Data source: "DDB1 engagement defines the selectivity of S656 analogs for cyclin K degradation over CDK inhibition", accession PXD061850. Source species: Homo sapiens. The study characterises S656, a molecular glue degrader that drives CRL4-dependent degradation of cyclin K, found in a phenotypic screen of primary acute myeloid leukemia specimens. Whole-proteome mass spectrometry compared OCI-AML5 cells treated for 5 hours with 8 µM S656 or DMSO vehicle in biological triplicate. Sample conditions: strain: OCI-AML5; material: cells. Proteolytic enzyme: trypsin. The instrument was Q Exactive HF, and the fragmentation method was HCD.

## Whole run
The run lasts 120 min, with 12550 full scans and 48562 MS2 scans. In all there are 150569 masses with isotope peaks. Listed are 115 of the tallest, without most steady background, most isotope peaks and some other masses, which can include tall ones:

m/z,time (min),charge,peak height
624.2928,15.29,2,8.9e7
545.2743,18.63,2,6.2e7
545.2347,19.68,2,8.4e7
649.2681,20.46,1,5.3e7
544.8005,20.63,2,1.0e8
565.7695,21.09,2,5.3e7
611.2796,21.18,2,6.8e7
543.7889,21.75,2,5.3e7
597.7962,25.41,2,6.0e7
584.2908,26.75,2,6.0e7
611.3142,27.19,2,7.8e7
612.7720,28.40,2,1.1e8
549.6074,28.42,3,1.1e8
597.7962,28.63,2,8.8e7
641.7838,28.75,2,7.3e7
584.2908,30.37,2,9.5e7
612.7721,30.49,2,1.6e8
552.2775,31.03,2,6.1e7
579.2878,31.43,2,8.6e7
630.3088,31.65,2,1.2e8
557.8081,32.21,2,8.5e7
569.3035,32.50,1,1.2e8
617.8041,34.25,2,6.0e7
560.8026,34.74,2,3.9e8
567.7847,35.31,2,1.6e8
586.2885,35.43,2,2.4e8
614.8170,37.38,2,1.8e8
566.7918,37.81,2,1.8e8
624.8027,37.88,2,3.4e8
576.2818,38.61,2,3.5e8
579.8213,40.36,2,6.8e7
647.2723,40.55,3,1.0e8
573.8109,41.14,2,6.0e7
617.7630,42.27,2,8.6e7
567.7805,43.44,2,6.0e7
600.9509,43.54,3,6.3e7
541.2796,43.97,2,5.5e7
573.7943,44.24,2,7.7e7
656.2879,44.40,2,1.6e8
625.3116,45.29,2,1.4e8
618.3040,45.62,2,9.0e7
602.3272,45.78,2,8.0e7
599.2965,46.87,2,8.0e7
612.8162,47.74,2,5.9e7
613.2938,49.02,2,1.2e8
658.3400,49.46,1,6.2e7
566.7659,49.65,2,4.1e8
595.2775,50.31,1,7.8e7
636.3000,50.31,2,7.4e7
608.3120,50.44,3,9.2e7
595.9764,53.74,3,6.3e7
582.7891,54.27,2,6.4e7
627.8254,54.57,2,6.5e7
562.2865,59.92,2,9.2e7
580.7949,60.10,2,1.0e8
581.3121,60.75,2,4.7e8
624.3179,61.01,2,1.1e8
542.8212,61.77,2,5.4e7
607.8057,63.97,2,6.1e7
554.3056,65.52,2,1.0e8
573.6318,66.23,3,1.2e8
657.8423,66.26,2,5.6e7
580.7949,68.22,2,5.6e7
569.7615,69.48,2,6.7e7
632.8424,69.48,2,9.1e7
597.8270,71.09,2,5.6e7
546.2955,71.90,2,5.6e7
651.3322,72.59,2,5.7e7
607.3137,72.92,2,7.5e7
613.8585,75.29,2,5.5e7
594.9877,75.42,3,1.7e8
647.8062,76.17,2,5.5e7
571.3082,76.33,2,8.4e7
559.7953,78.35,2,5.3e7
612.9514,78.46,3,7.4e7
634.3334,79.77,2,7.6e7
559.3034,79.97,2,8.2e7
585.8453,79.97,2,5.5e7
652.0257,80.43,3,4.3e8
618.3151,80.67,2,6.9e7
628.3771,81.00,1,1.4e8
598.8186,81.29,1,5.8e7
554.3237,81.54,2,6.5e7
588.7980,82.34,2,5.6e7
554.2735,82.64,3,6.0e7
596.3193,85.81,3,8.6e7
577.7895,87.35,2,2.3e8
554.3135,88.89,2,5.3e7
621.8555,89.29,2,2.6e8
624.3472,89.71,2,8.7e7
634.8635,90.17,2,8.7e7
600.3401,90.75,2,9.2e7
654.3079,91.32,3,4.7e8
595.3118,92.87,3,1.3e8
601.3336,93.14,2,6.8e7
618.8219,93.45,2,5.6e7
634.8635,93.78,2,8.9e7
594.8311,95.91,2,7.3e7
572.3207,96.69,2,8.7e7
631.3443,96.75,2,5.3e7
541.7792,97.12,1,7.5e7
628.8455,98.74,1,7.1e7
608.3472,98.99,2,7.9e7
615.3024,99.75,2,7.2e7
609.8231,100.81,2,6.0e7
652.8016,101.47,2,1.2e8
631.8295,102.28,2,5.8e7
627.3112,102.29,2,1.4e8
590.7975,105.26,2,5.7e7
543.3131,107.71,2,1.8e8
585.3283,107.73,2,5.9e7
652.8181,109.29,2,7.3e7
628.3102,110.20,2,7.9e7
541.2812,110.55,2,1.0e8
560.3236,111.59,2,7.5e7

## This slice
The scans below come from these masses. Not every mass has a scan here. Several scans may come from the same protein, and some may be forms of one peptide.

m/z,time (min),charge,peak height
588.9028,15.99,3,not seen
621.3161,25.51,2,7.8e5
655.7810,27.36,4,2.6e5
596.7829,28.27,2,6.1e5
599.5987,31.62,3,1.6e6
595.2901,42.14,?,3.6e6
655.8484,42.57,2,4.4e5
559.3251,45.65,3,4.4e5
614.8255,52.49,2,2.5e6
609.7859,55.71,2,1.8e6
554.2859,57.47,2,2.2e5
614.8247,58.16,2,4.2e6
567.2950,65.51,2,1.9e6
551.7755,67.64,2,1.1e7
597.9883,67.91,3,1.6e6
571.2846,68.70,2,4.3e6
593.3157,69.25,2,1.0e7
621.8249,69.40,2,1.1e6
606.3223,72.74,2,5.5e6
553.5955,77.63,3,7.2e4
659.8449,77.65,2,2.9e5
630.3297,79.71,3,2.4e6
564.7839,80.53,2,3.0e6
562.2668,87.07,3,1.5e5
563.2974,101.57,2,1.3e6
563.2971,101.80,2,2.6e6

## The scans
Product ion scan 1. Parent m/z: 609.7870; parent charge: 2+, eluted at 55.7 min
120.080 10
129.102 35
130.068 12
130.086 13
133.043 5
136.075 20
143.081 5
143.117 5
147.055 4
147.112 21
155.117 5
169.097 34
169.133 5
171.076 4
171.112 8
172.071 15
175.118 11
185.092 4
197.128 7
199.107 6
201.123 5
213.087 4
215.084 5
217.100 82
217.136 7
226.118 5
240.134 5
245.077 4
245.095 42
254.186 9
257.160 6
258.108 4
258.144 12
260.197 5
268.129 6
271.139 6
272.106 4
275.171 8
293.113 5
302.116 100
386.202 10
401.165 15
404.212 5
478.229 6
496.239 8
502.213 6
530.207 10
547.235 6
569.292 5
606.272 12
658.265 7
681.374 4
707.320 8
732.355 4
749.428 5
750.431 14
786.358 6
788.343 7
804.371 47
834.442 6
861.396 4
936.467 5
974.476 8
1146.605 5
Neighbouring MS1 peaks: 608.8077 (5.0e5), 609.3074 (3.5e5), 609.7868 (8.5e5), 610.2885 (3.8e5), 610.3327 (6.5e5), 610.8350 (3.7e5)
Assigned peaks:
147.112 y(1)+
275.171 y(2)+
404.212 y(3)+
606.272 y(5)+
707.320 y(6)+
804.371 y(7)+
974.476 y(9)+
245.095 b(2)+
302.116 b(3)+
129.102 y(1)-H2O+
130.086 y(1)-NH3+
257.160 y(2)-H2O+
258.144 y(2)-NH3+
386.202 y(3)-H2O+
502.213 y(4)-NH3+
786.358 y(7)-H2O+
217.100 a(2)+
143.117 internal-GL-CO
171.112 internal-GL
199.107 internal-PT
245.077 internal-DE
258.108 internal-EQ
401.165 internal-PTSD
530.207 internal-PTSDE
658.265 internal-PTSDEQ
Putative peptide: (+26.02)-SMGLPTSDEQK (prob. 0.85)
Protein: Nuclear migration protein nudC (NUDC, Q9Y266)

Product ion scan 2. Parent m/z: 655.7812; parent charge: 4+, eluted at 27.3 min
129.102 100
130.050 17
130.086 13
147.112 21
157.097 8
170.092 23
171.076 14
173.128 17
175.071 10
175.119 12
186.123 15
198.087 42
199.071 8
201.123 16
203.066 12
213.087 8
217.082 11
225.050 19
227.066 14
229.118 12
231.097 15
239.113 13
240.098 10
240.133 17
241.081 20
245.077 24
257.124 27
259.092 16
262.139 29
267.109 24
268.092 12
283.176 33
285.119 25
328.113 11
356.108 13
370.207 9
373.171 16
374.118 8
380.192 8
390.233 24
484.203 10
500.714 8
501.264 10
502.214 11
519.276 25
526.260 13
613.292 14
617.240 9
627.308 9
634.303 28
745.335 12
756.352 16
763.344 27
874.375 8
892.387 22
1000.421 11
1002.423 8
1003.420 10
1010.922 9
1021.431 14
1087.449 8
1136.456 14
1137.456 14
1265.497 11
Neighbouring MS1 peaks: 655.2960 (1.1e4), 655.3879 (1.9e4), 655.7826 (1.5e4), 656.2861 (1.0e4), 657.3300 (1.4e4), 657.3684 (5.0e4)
Assigned peaks:
147.112 y(1)+
262.139 y(2)+
390.233 y(3)+
519.276 y(4)+
634.303 y(5)+
763.344 y(6)+
892.387 y(7)+
1021.431 y(8)+
1136.456 y(9)+
1265.497 y(10)+
1010.922 y(17)++
198.087 b(2)+
285.119 b(3)+
129.102 y(1)-H2O+
130.086 y(1)-NH3+
501.264 y(4)-H2O+
745.335 y(6)-H2O+
373.171 y(6)-H2O++
874.375 y(7)-H2O+
1003.420 y(8)-H2O+
502.214 y(8)-H2O++
267.109 b(3)-H2O+
268.092 b(3)-NH3+
380.192 b(4)-H2O+
170.092 a(2)+
257.124 a(3)+
173.128 internal-SL-CO
175.071 internal-DS-CO
186.123 internal-GK
199.071 internal-DT-H2O
201.123 internal-SL
203.066 internal-DS
213.087 internal-TE-H2O
217.082 internal-DT
227.066 internal-ED-H2O
229.118 internal-LD
231.097 internal-TE
241.081 internal-EE-H2O
245.077 internal-ED
259.092 internal-EE
283.176 internal-PGK
356.108 internal-EED-H2O
370.207 internal-SPGK
374.118 internal-EED
526.260 internal-PGKQD
627.308 internal-PGKQDT
1137.456 y(9)+ isotope
Putative peptide: (+26.02)-NGSLDSPGKQDTEEDEEEDEKDK (prob. 0.90)
Protein: Nuclear migration protein nudC (NUDC, Q9Y266)

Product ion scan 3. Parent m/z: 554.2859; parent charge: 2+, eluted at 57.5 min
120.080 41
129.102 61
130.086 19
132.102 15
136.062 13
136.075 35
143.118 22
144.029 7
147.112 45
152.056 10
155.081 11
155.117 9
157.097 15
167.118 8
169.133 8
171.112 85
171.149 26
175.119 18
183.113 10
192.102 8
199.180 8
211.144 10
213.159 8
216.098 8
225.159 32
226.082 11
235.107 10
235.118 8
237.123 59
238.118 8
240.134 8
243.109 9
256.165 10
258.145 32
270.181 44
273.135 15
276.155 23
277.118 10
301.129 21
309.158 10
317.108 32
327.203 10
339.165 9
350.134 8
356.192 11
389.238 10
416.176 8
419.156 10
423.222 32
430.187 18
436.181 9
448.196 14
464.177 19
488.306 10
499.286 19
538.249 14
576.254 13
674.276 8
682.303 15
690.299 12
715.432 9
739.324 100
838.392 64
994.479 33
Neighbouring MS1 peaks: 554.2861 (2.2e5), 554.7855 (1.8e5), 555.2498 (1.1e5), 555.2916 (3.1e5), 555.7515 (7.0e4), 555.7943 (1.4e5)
Assigned peaks:
147.112 y(1)+
276.155 y(2)+
423.222 y(3)+
538.249 y(4)+
682.303 y(6)+
739.324 y(7)+
838.392 y(8)+
994.479 y(10)+
171.112 b(2)+
270.181 b(3)+
129.102 y(1)-H2O+
130.086 y(1)-NH3+
258.145 y(2)-H2O+
143.118 a(2)+
157.097 internal-GV
256.165 internal-GVV
277.118 internal-FE
317.108 internal-GGSD
350.134 internal-SDF
120.080 imm F
Putative peptide: IGVVGGSDFEK (prob. 0.99)
Protein: Phosphomannomutase 2 (PMM2, O15305)

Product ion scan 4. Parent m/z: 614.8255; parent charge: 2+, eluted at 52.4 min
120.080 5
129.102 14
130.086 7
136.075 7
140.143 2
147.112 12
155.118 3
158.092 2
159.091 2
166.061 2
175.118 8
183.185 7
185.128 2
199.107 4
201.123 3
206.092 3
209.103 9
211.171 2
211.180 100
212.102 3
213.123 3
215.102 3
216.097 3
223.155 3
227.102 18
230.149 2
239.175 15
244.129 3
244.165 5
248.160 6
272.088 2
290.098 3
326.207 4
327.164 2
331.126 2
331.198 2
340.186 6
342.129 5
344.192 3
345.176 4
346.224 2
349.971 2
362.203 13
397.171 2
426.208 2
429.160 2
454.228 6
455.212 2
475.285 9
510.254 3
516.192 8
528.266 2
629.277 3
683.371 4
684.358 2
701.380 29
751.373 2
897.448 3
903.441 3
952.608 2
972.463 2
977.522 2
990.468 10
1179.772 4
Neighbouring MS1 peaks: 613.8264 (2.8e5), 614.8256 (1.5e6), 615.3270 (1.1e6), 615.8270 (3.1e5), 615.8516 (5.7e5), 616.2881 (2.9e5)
Assigned peaks:
147.112 y(1)+
248.160 y(2)+
362.203 y(3)+
475.285 y(4)+
701.380 y(6)+
903.441 y(8)+
990.468 y(9)+
239.175 b(2)+
326.207 b(3)+
528.266 b(5)+
129.102 y(1)-H2O+
130.086 y(1)-NH3+
230.149 y(2)-H2O+
344.192 y(3)-H2O+
345.176 y(3)-NH3+
683.371 y(6)-H2O+
684.358 y(6)-NH3+
972.463 y(9)-H2O+
510.254 b(5)-H2O+
211.180 a(2)+
199.107 internal-PE-CO
216.097 internal-NT
227.102 internal-PE
272.088 internal-SSD-H2O
290.098 internal-SSD
340.186 internal-PEI
342.129 internal-DPE
429.160 internal-SDPE
454.228 internal-PEIN
455.212 internal-DPEI
Putative peptide: (+26.02)-LVSSDPEINTK (prob. 0.90)
Protein: Nuclear migration protein nudC (NUDC, Q9Y266)

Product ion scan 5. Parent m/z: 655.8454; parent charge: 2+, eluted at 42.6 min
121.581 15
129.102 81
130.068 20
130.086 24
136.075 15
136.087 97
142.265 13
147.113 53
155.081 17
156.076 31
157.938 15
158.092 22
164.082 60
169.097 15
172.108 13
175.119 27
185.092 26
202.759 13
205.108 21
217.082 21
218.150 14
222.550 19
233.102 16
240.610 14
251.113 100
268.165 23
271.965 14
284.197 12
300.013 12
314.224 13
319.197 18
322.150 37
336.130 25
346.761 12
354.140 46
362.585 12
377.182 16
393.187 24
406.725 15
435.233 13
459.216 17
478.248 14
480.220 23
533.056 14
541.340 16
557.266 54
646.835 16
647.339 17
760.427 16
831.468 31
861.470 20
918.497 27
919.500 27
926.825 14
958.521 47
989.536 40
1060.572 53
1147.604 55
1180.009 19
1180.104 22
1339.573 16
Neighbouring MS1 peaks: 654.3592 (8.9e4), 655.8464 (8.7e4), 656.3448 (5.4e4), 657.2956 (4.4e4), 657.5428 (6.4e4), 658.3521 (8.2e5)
Assigned peaks:
175.119 y(1)+
760.427 y(8)+
831.468 y(9)+
918.497 y(10)+
989.536 y(11)+
1060.572 y(12)+
1147.604 y(13)+
164.082 b(1)+
251.113 b(2)+
322.150 b(3)+
393.187 b(4)+
480.220 b(5)+
158.092 y(1)-NH3+
233.102 b(2)-H2O+
136.087 a(1)+
646.835 prec-H2O++
647.339 prec-H2O++ isotope
919.500 y(10)+ isotope
Putative peptide: (+26.02)-HSAASAAAVAVSSR (prob. 0.80)
Protein: Dedicator of cytokinesis protein 10 (DOCK10, Q96BY6), if the peptide is right

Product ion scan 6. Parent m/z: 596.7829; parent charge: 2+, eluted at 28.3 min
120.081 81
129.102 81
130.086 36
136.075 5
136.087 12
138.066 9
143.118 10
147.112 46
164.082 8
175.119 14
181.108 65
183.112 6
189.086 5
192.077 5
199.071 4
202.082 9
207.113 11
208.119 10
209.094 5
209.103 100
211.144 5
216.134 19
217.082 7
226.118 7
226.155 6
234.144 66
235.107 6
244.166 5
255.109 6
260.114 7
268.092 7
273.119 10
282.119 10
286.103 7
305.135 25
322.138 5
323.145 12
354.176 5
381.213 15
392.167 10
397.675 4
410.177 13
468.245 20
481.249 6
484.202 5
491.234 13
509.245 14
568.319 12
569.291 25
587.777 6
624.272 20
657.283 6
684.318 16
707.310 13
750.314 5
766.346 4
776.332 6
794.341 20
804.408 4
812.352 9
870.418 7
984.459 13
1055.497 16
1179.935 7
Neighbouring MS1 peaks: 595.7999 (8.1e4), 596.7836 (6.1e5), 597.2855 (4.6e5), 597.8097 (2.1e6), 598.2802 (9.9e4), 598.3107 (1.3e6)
Assigned peaks:
147.112 y(1)+
234.144 y(2)+
381.213 y(3)+
468.245 y(4)+
569.291 y(5)+
684.318 y(6)+
870.418 y(8)+
984.459 y(9)+
1055.497 y(10)+
209.103 b(2)+
323.145 b(3)+
410.177 b(4)+
509.245 b(5)+
624.272 b(6)+
812.352 b(8)+
129.102 y(1)-H2O+
130.086 y(1)-NH3+
216.134 y(2)-H2O+
305.135 b(3)-H2O+
392.167 b(4)-H2O+
491.234 b(5)-H2O+
707.310 b(7)-H2O+
794.341 b(8)-H2O+
397.675 b(8)-H2O++
181.108 a(2)+
481.249 a(5)+
587.777 prec-H2O++
189.086 internal-TS
199.071 internal-DT-H2O
202.082 internal-NS
207.113 internal-SF-CO
217.082 internal-DT
235.107 internal-SF
255.109 internal-ANS-H2O
273.119 internal-ANS
322.138 internal-SFS
120.081 imm F
Putative peptide: HANSVDTSFSK (prob. 0.99)
Protein: Dedicator of cytokinesis protein 10 (DOCK10, Q96BY6)

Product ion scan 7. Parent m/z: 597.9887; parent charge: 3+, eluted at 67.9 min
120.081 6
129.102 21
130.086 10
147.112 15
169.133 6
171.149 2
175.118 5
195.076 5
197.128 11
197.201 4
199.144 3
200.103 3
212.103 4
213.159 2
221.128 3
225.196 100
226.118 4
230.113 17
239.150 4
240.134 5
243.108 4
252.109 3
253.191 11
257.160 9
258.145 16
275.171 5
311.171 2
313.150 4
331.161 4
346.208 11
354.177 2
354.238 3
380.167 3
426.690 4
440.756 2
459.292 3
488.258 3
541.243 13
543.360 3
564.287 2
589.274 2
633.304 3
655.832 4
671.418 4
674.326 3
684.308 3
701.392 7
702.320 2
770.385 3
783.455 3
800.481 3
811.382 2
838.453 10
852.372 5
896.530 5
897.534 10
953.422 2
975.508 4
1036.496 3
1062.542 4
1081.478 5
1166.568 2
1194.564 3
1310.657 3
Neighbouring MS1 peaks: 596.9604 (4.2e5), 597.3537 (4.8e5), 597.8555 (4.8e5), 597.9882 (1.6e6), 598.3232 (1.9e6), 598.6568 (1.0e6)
Assigned peaks:
147.112 y(1)+
275.171 y(2)+
346.208 y(3)+
459.292 y(4)+
701.392 y(6)+
838.453 y(7)+
975.508 y(8)+
488.258 y(8)++
1062.542 y(9)+
1310.657 y(11)+
655.832 y(11)++
770.385 y(13)++
253.191 b(2)+
354.238 b(3)+
129.102 y(1)-H2O+
130.086 y(1)-NH3+
257.160 y(2)-H2O+
258.145 y(2)-NH3+
225.196 a(2)+
200.103 internal-AQ
212.103 internal-TQ-H2O
230.113 internal-TQ
243.108 internal-NQ
252.109 internal-HN
313.150 internal-TQT-H2O
331.161 internal-TQT
380.167 internal-HNQ
120.081 imm F
Putative peptide: (+26.02)-LITQTFSHHNQLAQK (prob. 0.85)
Protein: Nuclear migration protein nudC (NUDC, Q9Y266)

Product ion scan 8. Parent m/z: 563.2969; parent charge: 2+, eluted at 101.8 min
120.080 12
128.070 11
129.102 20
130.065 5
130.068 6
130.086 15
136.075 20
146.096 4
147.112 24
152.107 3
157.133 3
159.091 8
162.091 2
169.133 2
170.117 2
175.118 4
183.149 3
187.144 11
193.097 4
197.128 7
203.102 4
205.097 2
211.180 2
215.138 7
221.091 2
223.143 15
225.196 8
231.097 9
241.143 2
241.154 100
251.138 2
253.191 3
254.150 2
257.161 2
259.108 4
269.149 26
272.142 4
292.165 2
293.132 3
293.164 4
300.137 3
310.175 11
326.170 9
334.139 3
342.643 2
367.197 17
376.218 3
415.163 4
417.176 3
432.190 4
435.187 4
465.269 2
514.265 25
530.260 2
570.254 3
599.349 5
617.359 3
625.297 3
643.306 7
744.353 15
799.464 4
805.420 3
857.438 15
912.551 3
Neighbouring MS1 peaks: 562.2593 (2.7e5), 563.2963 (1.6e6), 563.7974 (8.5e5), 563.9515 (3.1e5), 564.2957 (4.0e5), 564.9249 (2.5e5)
Assigned peaks:
147.112 y(1)+
310.175 y(2)+
367.197 y(3)+
514.265 y(4)+
643.306 y(5)+
744.353 y(6)+
857.438 y(7)+
269.149 b(2)+
129.102 y(1)-H2O+
130.086 y(1)-NH3+
292.165 y(2)-H2O+
625.297 y(5)-H2O+
251.138 b(2)-H2O+
465.269 b(4)-H2O+
128.070 a(1)+
241.154 a(2)+
187.144 internal-LT-CO
193.097 internal-GY-CO
197.128 internal-LT-H2O
203.102 internal-TE-CO
205.097 internal-FG
215.138 internal-LT
221.091 internal-GY
231.097 internal-TE
334.139 internal-EFG
435.187 internal-TEFG
120.080 imm F
136.075 imm Y
Putative peptide: (+26.02)-ELLTEFGYK (prob. 0.85)
Protein: Elongation factor Tu, mitochondrial (TUFM, P49411)

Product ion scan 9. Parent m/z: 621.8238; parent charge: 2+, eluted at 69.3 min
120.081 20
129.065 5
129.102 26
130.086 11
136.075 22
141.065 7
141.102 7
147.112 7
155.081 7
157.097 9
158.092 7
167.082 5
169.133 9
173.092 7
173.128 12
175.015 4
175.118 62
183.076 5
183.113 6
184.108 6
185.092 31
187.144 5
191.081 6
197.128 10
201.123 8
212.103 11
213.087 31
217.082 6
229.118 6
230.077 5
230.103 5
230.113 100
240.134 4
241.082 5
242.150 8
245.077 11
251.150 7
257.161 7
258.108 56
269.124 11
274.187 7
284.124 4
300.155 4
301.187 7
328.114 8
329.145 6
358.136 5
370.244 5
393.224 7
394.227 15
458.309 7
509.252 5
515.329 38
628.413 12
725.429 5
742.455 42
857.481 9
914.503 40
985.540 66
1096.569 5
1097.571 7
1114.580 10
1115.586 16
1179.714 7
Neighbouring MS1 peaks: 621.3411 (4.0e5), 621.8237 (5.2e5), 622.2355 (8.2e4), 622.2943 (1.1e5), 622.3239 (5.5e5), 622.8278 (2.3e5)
Assigned peaks:
175.118 y(1)+
274.187 y(2)+
458.309 y(4)+
515.329 y(5)+
628.413 y(6)+
742.455 y(7)+
857.481 y(8)+
914.503 y(9)+
985.540 y(10)+
1114.580 y(11)+
129.065 b(1)+
258.108 b(2)+
329.145 b(3)+
158.092 y(1)-NH3+
257.161 y(2)-NH3+
370.244 y(3)-NH3+
725.429 y(7)-NH3+
1096.569 y(11)-H2O+
230.113 a(2)+
230.077 internal-DN
242.150 internal-LGA
358.136 internal-AGDN
Putative peptide: (+57.02)-AEAGDNLGALVR (prob. 0.85)
Protein: Elongation factor Tu, mitochondrial (TUFM, P49411)

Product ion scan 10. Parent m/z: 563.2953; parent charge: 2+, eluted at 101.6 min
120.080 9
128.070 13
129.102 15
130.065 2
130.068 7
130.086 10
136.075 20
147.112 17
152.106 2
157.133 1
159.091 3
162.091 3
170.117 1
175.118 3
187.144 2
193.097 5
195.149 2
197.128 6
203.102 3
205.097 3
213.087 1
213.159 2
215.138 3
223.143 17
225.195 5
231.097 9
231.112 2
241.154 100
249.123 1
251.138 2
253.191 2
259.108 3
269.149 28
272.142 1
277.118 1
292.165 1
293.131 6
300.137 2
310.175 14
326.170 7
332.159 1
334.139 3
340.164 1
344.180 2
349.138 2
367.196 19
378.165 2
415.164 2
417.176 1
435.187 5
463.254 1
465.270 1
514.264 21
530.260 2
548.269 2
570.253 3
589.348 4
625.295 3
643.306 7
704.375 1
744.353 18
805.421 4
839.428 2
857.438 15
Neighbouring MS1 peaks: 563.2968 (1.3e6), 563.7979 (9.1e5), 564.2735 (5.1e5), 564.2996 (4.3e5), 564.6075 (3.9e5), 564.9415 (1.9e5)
The same precursor as scan 8 and at about the same time. Shared peaks include scan 8's b(2)+, y(1)+, y(2)+, y(3)+, y(4)+, y(5)+, y(6)+ and y(7)+.
Assigned peaks:
147.112 y(1)+
310.175 y(2)+
367.196 y(3)+
514.264 y(4)+
643.306 y(5)+
744.353 y(6)+
857.438 y(7)+
269.149 b(2)+
129.102 y(1)-H2O+
130.086 y(1)-NH3+
292.165 y(2)-H2O+
249.123 y(4)-NH3++
625.295 y(5)-H2O+
839.428 y(7)-H2O+
251.138 b(2)-H2O+
465.270 b(4)-H2O+
128.070 a(1)+
241.154 a(2)+
187.144 internal-LT-CO
197.128 internal-LT-H2O
203.102 internal-TE-CO
205.097 internal-FG
213.087 internal-TE-H2O
215.138 internal-LT
231.097 internal-TE
259.108 internal-EF-H2O
277.118 internal-EF
326.170 internal-LTE-H2O
334.139 internal-EFG
344.180 internal-LTE
378.165 internal-TEF
435.187 internal-TEFG
120.080 imm F
136.075 imm Y
Putative peptide: (+26.02)-ELLTEFGYK (prob. 0.85)
Protein: Elongation factor Tu, mitochondrial (TUFM, P49411)

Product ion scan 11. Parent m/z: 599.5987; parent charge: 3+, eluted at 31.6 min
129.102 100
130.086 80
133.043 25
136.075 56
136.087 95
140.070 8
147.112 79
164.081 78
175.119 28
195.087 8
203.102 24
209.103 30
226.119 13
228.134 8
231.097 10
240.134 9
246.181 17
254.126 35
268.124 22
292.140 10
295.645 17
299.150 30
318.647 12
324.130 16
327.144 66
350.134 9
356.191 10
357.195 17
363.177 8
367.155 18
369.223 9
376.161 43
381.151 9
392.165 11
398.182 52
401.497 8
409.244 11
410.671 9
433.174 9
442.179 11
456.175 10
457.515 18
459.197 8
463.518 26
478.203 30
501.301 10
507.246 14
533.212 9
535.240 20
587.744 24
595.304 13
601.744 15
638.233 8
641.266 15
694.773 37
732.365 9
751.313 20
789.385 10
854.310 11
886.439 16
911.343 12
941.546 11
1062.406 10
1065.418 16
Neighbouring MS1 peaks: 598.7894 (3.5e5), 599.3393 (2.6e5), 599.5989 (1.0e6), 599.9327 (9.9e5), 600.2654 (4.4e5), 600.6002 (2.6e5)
Assigned peaks:
147.112 y(1)+
246.181 y(2)+
409.244 y(3)+
595.304 y(5)+
732.365 y(6)+
789.385 y(7)+
886.439 y(8)+
164.081 b(1)+
327.144 b(2)+
398.182 b(3)+
535.240 b(4)+
268.124 b(4)++
318.647 b(5)++
751.313 b(6)+
376.161 b(6)++
911.343 b(7)+
456.175 b(7)++
1065.418 b(9)+
533.212 b(9)++
601.744 b(10)++
694.773 b(12)++
129.102 y(1)-H2O+
130.086 y(1)-NH3+
507.246 y(4)-NH3+
254.126 y(4)-NH3++
367.155 b(6)-H2O++
136.087 a(1)+
299.150 a(2)+
195.087 internal-GH
209.103 internal-AH
292.140 internal-PGH
324.130 internal-HAD
350.134 internal-ADY
363.177 internal-PGHA
381.151 internal-GHAD
478.203 internal-PGHAD
641.266 internal-PGHADY
133.043 imm C(cam)
136.075 imm Y
Putative peptide: (+26.02)-HYAHTDC(+57.02)PGHADYVK (prob. 0.90)
Protein: Elongation factor Tu, mitochondrial (TUFM, P49411)

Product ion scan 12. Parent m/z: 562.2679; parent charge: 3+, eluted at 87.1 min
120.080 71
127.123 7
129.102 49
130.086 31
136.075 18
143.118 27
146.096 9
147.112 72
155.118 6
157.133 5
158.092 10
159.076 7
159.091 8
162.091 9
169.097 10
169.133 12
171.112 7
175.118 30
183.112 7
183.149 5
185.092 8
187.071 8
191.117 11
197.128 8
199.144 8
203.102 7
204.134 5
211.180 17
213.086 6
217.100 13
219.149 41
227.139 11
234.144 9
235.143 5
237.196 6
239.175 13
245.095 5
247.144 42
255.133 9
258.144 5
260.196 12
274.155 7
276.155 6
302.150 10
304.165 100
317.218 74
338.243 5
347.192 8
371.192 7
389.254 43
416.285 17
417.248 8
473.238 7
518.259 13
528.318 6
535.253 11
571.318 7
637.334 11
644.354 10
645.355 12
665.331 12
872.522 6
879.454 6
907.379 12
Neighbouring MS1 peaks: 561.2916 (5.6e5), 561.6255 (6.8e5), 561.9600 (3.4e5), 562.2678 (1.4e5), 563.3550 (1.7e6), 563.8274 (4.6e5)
Assigned peaks:
147.112 y(1)+
276.155 y(2)+
347.192 y(3)+
535.253 y(5)+
907.379 y(9)+
155.118 b(1)+
371.192 b(3)+
518.259 b(4)+
665.331 b(5)+
129.102 y(1)-H2O+
130.086 y(1)-NH3+
258.144 y(2)-H2O+
127.123 a(1)+
637.334 a(5)+
120.080 imm F
Putative peptide: (+26.02)-KTDFFIGGEEGMAEK (prob. 0.75)
Protein: Nuclear migration protein nudC (NUDC, Q9Y266), if the peptide is right

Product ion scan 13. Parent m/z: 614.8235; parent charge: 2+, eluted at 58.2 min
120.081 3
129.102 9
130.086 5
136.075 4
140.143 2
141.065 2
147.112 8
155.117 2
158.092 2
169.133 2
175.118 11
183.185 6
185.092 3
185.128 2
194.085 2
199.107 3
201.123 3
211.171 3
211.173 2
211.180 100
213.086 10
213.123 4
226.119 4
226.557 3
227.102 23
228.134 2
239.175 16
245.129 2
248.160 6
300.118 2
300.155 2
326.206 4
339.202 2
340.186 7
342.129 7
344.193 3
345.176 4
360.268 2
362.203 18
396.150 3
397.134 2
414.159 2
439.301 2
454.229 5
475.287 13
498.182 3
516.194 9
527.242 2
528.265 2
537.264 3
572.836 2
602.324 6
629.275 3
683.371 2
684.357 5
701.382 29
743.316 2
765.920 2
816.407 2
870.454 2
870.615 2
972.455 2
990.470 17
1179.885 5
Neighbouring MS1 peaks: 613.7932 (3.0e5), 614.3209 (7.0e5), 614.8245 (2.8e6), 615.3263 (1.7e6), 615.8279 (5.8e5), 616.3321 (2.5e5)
Same precursor as scan 4, but 6 min later. Recurring here: that scan's b(3)+, b(5)+, y(1)+, y(2)+, y(3)+, y(4)+, y(6)+ and y(9)+.
Assigned peaks:
147.112 y(1)+
248.160 y(2)+
362.203 y(3)+
475.287 y(4)+
701.382 y(6)+
816.407 y(7)+
990.470 y(9)+
239.175 b(2)+
326.206 b(3)+
528.265 b(5)+
129.102 y(1)-H2O+
130.086 y(1)-NH3+
344.193 y(3)-H2O+
345.176 y(3)-NH3+
683.371 y(6)-H2O+
684.357 y(6)-NH3+
972.455 y(9)-H2O+
211.180 a(2)+
185.092 internal-DP-CO
199.107 internal-PE-CO
213.086 internal-DP
227.102 internal-PE
228.134 internal-IN
300.118 internal-SDP
340.186 internal-PEI
342.129 internal-DPE
454.229 internal-PEIN
Putative peptide: (+26.02)-LVSSDPEINTK (prob. 0.85)
Protein: Nuclear migration protein nudC (NUDC, Q9Y266)

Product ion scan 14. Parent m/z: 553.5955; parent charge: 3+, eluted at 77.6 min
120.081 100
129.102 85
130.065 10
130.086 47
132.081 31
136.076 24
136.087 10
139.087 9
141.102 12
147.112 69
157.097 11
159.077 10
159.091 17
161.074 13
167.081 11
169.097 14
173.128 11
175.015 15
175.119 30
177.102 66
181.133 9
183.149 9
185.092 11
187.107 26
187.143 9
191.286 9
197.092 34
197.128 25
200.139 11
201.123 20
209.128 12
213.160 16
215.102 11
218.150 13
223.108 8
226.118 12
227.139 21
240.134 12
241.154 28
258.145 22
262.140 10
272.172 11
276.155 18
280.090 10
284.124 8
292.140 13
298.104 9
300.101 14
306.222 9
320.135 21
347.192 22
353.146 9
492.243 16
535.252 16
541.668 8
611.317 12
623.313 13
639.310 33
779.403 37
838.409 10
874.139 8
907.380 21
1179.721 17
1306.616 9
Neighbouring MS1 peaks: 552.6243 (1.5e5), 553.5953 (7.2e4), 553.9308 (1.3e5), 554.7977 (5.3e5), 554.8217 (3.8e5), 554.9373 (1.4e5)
Assigned peaks:
147.112 y(1)+
276.155 y(2)+
347.192 y(3)+
535.252 y(5)+
907.380 y(9)+
492.243 b(4)+
639.310 b(5)+
129.102 y(1)-H2O+
130.086 y(1)-NH3+
258.145 y(2)-H2O+
611.317 a(5)+
120.081 imm F
Putative peptide: KTDFFIGGEEGMAEK (prob. 0.99)
Protein: Nuclear migration protein nudC (NUDC, Q9Y266)

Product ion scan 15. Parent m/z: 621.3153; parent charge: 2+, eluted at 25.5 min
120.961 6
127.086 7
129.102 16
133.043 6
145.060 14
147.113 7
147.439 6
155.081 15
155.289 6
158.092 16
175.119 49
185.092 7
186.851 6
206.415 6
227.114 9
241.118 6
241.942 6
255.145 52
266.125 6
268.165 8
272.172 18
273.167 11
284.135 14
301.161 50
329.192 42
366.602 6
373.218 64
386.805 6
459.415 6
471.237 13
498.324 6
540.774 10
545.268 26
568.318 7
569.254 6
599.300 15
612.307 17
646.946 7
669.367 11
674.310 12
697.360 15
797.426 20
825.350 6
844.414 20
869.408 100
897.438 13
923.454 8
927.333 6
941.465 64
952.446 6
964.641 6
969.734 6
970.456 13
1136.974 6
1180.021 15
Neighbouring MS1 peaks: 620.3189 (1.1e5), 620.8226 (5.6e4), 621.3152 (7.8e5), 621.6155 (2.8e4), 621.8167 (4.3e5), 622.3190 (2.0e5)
Assigned peaks:
175.119 y(1)+
272.172 y(2)+
373.218 y(3)+
545.268 y(5)+
674.310 y(6)+
844.414 y(8)+
941.465 y(9)+
471.237 y(9)++
145.060 b(2)+
301.161 b(3)+
568.318 b(6)+
697.360 b(7)+
869.408 b(9)+
970.456 b(10)+
158.092 y(1)-NH3+
255.145 y(2)-NH3+
923.454 y(9)-H2O+
540.774 y(10)-NH3++
284.135 b(3)-NH3+
952.446 b(10)-H2O+
273.167 a(3)+
669.367 a(7)+
612.307 prec-H2O++
127.086 internal-PG-CO
155.081 internal-PG
268.165 internal-PGI
569.254 internal-PGIEGD
Putative peptide: GSRPGIEGDTPR (prob. 0.99)
Protein: Isoform LCRMP-4 of Dihydropyrimidinase-related protein 3 (DPYSL3, Q14195-2)

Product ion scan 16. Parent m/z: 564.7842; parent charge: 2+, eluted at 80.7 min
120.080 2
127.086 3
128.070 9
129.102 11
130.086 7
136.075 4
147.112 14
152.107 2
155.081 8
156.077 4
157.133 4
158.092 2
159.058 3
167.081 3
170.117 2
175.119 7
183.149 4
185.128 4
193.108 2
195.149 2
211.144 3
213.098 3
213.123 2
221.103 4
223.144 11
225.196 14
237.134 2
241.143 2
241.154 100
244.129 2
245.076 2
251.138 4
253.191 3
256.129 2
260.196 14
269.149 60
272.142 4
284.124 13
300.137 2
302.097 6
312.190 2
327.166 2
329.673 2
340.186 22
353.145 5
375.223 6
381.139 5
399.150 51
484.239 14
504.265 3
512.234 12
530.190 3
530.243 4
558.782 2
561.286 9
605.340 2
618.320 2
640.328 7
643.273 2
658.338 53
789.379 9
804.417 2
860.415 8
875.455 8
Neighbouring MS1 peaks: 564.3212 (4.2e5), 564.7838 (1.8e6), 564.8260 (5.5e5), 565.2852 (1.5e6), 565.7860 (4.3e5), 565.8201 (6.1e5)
Assigned peaks:
147.112 y(1)+
260.196 y(2)+
375.223 y(3)+
504.265 y(4)+
561.286 y(5)+
658.338 y(6)+
329.673 y(6)++
789.379 y(7)+
860.415 y(8)+
269.149 b(2)+
340.186 b(3)+
129.102 y(1)-H2O+
130.086 y(1)-NH3+
272.142 y(5)-H2O++
640.328 y(6)-H2O+
251.138 b(2)-H2O+
128.070 a(1)+
241.154 a(2)+
312.190 a(3)+
127.086 internal-PG-CO
155.081 internal-PG
157.133 internal-LA-CO
185.128 internal-LA
245.076 internal-ED
284.124 internal-PGE
300.137 internal-AMP
302.097 internal-GED
399.150 internal-PGED
512.234 internal-PGEDL
Putative peptide: (+26.02)-ELAMPGEDLK (prob. 0.90)
Protein: Elongation factor Tu, mitochondrial (TUFM, P49411)

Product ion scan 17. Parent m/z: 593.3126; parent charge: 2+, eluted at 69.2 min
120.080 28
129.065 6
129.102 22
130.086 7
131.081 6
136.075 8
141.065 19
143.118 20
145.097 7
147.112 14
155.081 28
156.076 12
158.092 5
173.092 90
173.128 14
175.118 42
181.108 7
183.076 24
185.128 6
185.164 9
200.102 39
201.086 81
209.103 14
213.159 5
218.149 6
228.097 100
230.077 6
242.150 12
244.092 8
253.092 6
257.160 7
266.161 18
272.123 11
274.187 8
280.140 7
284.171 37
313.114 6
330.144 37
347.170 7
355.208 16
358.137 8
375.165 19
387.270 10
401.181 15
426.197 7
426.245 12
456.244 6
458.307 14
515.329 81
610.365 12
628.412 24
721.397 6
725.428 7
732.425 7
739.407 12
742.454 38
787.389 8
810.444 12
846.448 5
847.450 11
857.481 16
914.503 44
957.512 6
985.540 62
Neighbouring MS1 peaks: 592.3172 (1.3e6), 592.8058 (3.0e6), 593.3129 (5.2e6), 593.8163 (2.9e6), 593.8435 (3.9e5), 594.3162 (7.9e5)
Relative to scan 9, the neutral mass is about 57.02 Da lighter. The peaks in common include scan 9's y(2)+, y(4)+, y(5)+, y(6)+, y(7)+, y(8)+, y(9)+ and y(10)+. Shifted by that mass: that scan's b(2)+ to 201.086, b(3)+ to 272.123.
Assigned peaks:
175.118 y(1)+
274.187 y(2)+
387.270 y(3)+
458.307 y(4)+
515.329 y(5)+
628.412 y(6)+
742.454 y(7)+
857.481 y(8)+
914.503 y(9)+
985.540 y(10)+
201.086 b(2)+
272.123 b(3)+
158.092 y(1)-NH3+
257.160 y(2)-NH3+
725.428 y(7)-NH3+
183.076 b(2)-H2O+
173.092 a(2)+
129.065 internal-AG
185.128 internal-AL
185.164 internal-LV-CO
213.159 internal-LV
230.077 internal-DN
242.150 internal-LGA
244.092 internal-AGD
358.137 internal-AGDN
Putative peptide: AEAGDNLGALVR (prob. 0.99)
Protein: Elongation factor Tu, mitochondrial (TUFM, P49411)

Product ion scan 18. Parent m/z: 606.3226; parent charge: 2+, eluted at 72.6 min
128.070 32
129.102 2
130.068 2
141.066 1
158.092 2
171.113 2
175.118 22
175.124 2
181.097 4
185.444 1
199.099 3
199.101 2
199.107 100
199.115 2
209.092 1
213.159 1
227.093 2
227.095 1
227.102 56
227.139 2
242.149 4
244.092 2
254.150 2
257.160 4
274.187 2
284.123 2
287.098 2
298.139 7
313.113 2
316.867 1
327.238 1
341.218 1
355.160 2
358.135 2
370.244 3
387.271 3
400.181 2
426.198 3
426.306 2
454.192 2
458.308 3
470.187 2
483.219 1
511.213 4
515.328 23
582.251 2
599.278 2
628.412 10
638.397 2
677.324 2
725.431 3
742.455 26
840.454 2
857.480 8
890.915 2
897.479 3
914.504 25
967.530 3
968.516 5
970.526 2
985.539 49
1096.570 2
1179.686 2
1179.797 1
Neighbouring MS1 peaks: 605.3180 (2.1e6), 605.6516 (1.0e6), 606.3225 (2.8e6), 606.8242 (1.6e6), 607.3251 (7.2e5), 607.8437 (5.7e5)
Compared with scan 17, this peptide measures about 26.02 Da heavier. The peaks in common include scan 17's y(3)+, y(4)+, y(5)+, y(6)+, y(7)+, y(8)+, y(9)+ and y(10)+. Shifted by that mass: scan 17's b(2)+ to 227.102, b(3)+ to 298.139.
Assigned peaks:
175.118 y(1)+
274.187 y(2)+
387.271 y(3)+
458.308 y(4)+
515.328 y(5)+
628.412 y(6)+
742.455 y(7)+
857.480 y(8)+
914.504 y(9)+
985.539 y(10)+
227.102 b(2)+
298.139 b(3)+
355.160 b(4)+
470.187 b(5)+
158.092 y(1)-NH3+
257.160 y(2)-NH3+
370.244 y(3)-NH3+
725.431 y(7)-NH3+
840.454 y(8)-NH3+
897.479 y(9)-NH3+
967.530 y(10)-H2O+
968.516 y(10)-NH3+
1096.570 y(11)-H2O+
209.092 b(2)-H2O+
199.107 a(2)+
171.113 internal-LG
213.159 internal-LV
242.149 internal-LGA
244.092 internal-AGD
287.098 internal-GDN
341.218 internal-GALV
358.135 internal-AGDN
400.181 internal-GDNL
Putative peptide: (+26.02)-AEAGDNLGALVR (prob. 0.85)
Protein: Elongation factor Tu, mitochondrial (TUFM, P49411)

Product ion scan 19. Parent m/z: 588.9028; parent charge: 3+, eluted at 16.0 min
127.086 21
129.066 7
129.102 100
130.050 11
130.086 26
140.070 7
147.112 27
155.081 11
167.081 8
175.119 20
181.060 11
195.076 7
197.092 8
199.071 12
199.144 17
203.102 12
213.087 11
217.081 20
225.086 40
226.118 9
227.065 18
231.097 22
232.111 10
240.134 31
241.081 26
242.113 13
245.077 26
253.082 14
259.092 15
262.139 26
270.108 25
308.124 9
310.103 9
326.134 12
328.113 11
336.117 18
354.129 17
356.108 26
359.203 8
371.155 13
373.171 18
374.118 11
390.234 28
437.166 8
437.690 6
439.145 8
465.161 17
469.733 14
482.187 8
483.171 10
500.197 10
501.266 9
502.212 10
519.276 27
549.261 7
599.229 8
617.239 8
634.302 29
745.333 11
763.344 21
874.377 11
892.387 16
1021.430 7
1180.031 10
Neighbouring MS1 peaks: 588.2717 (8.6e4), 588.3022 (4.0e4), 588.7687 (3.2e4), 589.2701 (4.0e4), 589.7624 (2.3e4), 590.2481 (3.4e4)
Relative to scan 2, this peptide measures about 855.41 Da lighter. The peaks in common include that scan's y(1)+, y(2)+, y(3)+, y(4)+, y(5)+, y(6)+, y(7)+ and y(8)+.
Assigned peaks:
147.112 y(1)+
262.139 y(2)+
390.234 y(3)+
519.276 y(4)+
634.302 y(5)+
763.344 y(6)+
892.387 y(7)+
1021.430 y(8)+
155.081 b(1)+
270.108 b(2)+
371.155 b(3)+
500.197 b(4)+
129.102 y(1)-H2O+
130.086 y(1)-NH3+
501.266 y(4)-H2O+
745.333 y(6)-H2O+
373.171 y(6)-H2O++
874.377 y(7)-H2O+
437.690 y(7)-H2O++
502.212 y(8)-H2O++
253.082 b(2)-NH3+
354.129 b(3)-NH3+
482.187 b(4)-H2O+
483.171 b(4)-NH3+
127.086 a(1)+
242.113 a(2)+
356.108 internal-EED-H2O
374.118 internal-EED
Putative peptide: (+26.02)-QDTEEDEEEDEKDK (prob. 0.90)
Protein: Nuclear migration protein nudC (NUDC, Q9Y266)

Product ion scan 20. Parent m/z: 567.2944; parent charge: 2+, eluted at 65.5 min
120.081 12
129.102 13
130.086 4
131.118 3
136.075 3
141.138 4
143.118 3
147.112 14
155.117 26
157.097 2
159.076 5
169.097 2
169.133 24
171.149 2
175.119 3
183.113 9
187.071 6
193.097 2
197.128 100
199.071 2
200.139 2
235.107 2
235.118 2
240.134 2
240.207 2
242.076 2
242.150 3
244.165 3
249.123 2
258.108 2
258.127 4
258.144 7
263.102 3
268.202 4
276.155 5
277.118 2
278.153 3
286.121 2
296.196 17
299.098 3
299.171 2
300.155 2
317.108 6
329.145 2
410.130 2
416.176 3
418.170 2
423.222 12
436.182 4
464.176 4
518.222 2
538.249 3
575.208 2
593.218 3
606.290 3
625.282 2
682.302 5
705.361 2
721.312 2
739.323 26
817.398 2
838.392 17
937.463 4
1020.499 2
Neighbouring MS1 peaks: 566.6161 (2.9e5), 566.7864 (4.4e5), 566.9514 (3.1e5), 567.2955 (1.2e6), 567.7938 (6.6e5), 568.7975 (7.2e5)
Against scan 3, the neutral mass is about 26.02 Da heavier. Shared peaks include that scan's y(1)+, y(2)+, y(3)+, y(4)+, y(6)+, y(7)+ and y(8)+. Shifted by that mass: scan 3's b(2)+ to 197.128, b(3)+ to 296.196.
Assigned peaks:
147.112 y(1)+
276.155 y(2)+
423.222 y(3)+
538.249 y(4)+
625.282 y(5)+
682.302 y(6)+
739.323 y(7)+
838.392 y(8)+
937.463 y(9)+
197.128 b(2)+
296.196 b(3)+
129.102 y(1)-H2O+
130.086 y(1)-NH3+
258.144 y(2)-H2O+
721.312 y(7)-H2O+
169.133 a(2)+
268.202 a(3)+
157.097 internal-GV
235.107 internal-DF-CO
249.123 internal-FE-CO
263.102 internal-DF
277.118 internal-FE
317.108 internal-GGSD
120.081 imm F
Putative peptide: (+26.02)-IGVVGGSDFEK (prob. 0.80)
Protein: Phosphomannomutase 2 (PMM2, O15305), if the peptide is right

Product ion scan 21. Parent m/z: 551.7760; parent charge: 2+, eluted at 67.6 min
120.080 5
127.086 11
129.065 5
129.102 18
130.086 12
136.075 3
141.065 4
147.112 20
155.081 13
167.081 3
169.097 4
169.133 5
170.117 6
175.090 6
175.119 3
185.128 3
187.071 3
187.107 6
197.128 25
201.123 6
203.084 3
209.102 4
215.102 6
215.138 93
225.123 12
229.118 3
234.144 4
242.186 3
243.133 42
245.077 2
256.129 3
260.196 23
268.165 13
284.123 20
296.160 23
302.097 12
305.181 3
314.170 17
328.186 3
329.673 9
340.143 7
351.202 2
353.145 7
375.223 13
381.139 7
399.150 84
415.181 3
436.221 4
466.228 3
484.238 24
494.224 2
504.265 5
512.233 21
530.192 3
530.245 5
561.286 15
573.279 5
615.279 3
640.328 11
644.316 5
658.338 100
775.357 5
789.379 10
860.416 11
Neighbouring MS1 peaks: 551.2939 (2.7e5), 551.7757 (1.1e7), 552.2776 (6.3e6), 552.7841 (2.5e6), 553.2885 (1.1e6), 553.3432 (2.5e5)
Relative to scan 16, this peptide measures about 26.02 Da lighter. The peaks in common include scan 16's y(2)+, y(3)+, y(4)+, y(5)+, y(6)+, y(6)++, y(7)+ and y(8)+. Moved by the same mass: that scan's b(2)+ to 243.133, b(3)+ to 314.170.
Assigned peaks:
147.112 y(1)+
260.196 y(2)+
375.223 y(3)+
504.265 y(4)+
561.286 y(5)+
658.338 y(6)+
329.673 y(6)++
789.379 y(7)+
860.416 y(8)+
243.133 b(2)+
314.170 b(3)+
129.102 y(1)-H2O+
130.086 y(1)-NH3+
242.186 y(2)-H2O+
640.328 y(6)-H2O+
225.123 b(2)-H2O+
296.160 b(3)-H2O+
215.138 a(2)+
127.086 internal-PG-CO
155.081 internal-PG
175.090 internal-AM-CO
185.128 internal-LA
187.071 internal-GE
201.123 internal-DL-CO
203.084 internal-AM
229.118 internal-DL
245.077 internal-ED
284.123 internal-PGE
302.097 internal-GED
399.150 internal-PGED
415.181 internal-GEDL
512.233 internal-PGEDL
Putative peptide: ELAMPGEDLK (prob. 0.99)
Protein: Elongation factor Tu, mitochondrial (TUFM, P49411)

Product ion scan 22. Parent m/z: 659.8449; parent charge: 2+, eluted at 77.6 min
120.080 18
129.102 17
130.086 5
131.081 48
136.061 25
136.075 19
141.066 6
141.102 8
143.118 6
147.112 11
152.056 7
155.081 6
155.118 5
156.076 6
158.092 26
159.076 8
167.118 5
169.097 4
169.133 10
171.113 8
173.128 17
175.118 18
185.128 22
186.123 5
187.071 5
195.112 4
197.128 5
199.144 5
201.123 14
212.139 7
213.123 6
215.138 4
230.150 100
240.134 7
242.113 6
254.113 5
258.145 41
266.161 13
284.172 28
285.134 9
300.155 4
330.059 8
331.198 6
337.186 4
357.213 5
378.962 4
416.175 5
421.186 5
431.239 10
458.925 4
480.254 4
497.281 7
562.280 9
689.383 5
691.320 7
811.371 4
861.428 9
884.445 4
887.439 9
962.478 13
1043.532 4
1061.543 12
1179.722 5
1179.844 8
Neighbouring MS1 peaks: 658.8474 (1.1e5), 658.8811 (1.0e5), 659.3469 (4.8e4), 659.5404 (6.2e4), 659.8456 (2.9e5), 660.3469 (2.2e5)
Assigned peaks:
147.112 y(1)+
284.172 y(2)+
431.239 y(3)+
562.280 y(4)+
691.320 y(5)+
861.428 y(7)+
962.478 y(8)+
1061.543 y(9)+
159.076 b(1)+
258.145 b(2)+
357.213 b(3)+
129.102 y(1)-H2O+
130.086 y(1)-NH3+
266.161 y(2)-H2O+
1043.532 y(9)-H2O+
240.134 b(2)-H2O+
131.081 a(1)+
230.150 a(2)+
143.118 internal-GI-CO
171.113 internal-GI
173.128 internal-VT-CO
199.144 internal-VV
201.123 internal-VT
285.134 internal-FH
300.155 internal-GIE
416.175 internal-MFH
120.080 imm F
Putative peptide: (+57.02)-TVVTGIEMFHK (prob. 0.80)
Protein: Elongation factor Tu, mitochondrial (TUFM, P49411), if the peptide is right

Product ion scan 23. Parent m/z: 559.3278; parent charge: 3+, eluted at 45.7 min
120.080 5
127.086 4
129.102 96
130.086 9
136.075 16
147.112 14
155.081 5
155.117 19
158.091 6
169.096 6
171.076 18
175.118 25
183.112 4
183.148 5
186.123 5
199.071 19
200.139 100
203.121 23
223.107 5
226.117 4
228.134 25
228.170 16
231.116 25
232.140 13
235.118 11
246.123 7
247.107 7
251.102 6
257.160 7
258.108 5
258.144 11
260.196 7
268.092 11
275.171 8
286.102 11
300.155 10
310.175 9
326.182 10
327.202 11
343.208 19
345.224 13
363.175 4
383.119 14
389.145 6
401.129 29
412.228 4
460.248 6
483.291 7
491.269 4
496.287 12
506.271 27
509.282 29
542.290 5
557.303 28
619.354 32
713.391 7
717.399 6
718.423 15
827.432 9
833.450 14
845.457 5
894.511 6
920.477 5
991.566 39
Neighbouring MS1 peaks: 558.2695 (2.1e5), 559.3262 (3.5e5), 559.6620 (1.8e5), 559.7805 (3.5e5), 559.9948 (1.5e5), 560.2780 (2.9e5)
Assigned peaks:
147.112 y(1)+
275.171 y(2)+
412.228 y(3)+
509.282 y(4)+
894.511 y(8)+
991.566 y(9)+
496.287 y(9)++
228.134 b(2)+
327.202 b(3)+
343.208 b(6)++
129.102 y(1)-H2O+
130.086 y(1)-NH3+
257.160 y(2)-H2O+
258.144 y(2)-NH3+
491.269 y(4)-H2O+
200.139 a(2)+
363.175 internal-PHQ
483.291 internal-PGSIK
Putative peptide: (+57.02)-GLVMVKPGSIKPHQK (prob. 0.70)
Protein: Elongation factor Tu, mitochondrial (TUFM, P49411), if the peptide is right

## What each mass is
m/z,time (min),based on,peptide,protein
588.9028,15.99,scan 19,(+26.02)-QDTEEDEEEDEKDK,NUDC
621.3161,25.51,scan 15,GSRPGIEGDTPR,DPYSL3
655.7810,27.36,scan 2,(+26.02)-NGSLDSPGKQDTEEDEEEDEKDK,NUDC
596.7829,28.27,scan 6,HANSVDTSFSK,DOCK10
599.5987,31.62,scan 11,(+26.02)-HYAHTDC(+57.02)PGHADYVK,TUFM
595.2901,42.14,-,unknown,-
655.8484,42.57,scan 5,(+26.02)-HSAASAAAVAVSSR (uncertain),"DOCK10, if the peptide is right"
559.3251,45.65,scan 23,(+57.02)-GLVMVKPGSIKPHQK (uncertain),"TUFM, if the peptide is right"
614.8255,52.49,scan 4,(+26.02)-LVSSDPEINTK,NUDC
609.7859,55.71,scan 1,(+26.02)-SMGLPTSDEQK,NUDC
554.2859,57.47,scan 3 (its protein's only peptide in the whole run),IGVVGGSDFEK,PMM2 (rests on one peptide)
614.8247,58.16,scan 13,(+26.02)-LVSSDPEINTK,NUDC
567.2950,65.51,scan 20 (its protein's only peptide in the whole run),(+26.02)-IGVVGGSDFEK (uncertain),"PMM2, if the peptide is right (rests on one peptide)"
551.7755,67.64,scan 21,ELAMPGEDLK,TUFM
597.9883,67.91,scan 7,(+26.02)-LITQTFSHHNQLAQK,NUDC
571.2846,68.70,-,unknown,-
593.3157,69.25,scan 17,AEAGDNLGALVR,TUFM
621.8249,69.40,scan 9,(+57.02)-AEAGDNLGALVR,TUFM
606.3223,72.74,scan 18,(+26.02)-AEAGDNLGALVR,TUFM
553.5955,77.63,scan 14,KTDFFIGGEEGMAEK,NUDC
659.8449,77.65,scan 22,(+57.02)-TVVTGIEMFHK (uncertain),"TUFM, if the peptide is right"
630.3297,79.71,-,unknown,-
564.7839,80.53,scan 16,(+26.02)-ELAMPGEDLK,TUFM
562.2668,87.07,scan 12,(+26.02)-KTDFFIGGEEGMAEK (uncertain),"NUDC, if the peptide is right"
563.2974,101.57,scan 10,(+26.02)-ELLTEFGYK,TUFM
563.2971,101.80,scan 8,(+26.02)-ELLTEFGYK,TUFM

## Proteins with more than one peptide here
- Scans 1, 2, 4, 7, 13, 14 and 19: 6 peptides of Nuclear migration protein nudC (NUDC, Q9Y266). These scans cover residues 39-68, 134-156, 257-267 and 298-308 of its 331 residues. Scan 12 may belong here too.
- Scans 8, 9, 10, 11, 16, 17, 18 and 21: 4 peptides of Elongation factor Tu, mitochondrial (TUFM, P49411). These scans cover residues 124-138, 204-212, 319-330 and 399-408 of its 455 residues. Scans 22 and 23 may belong here too.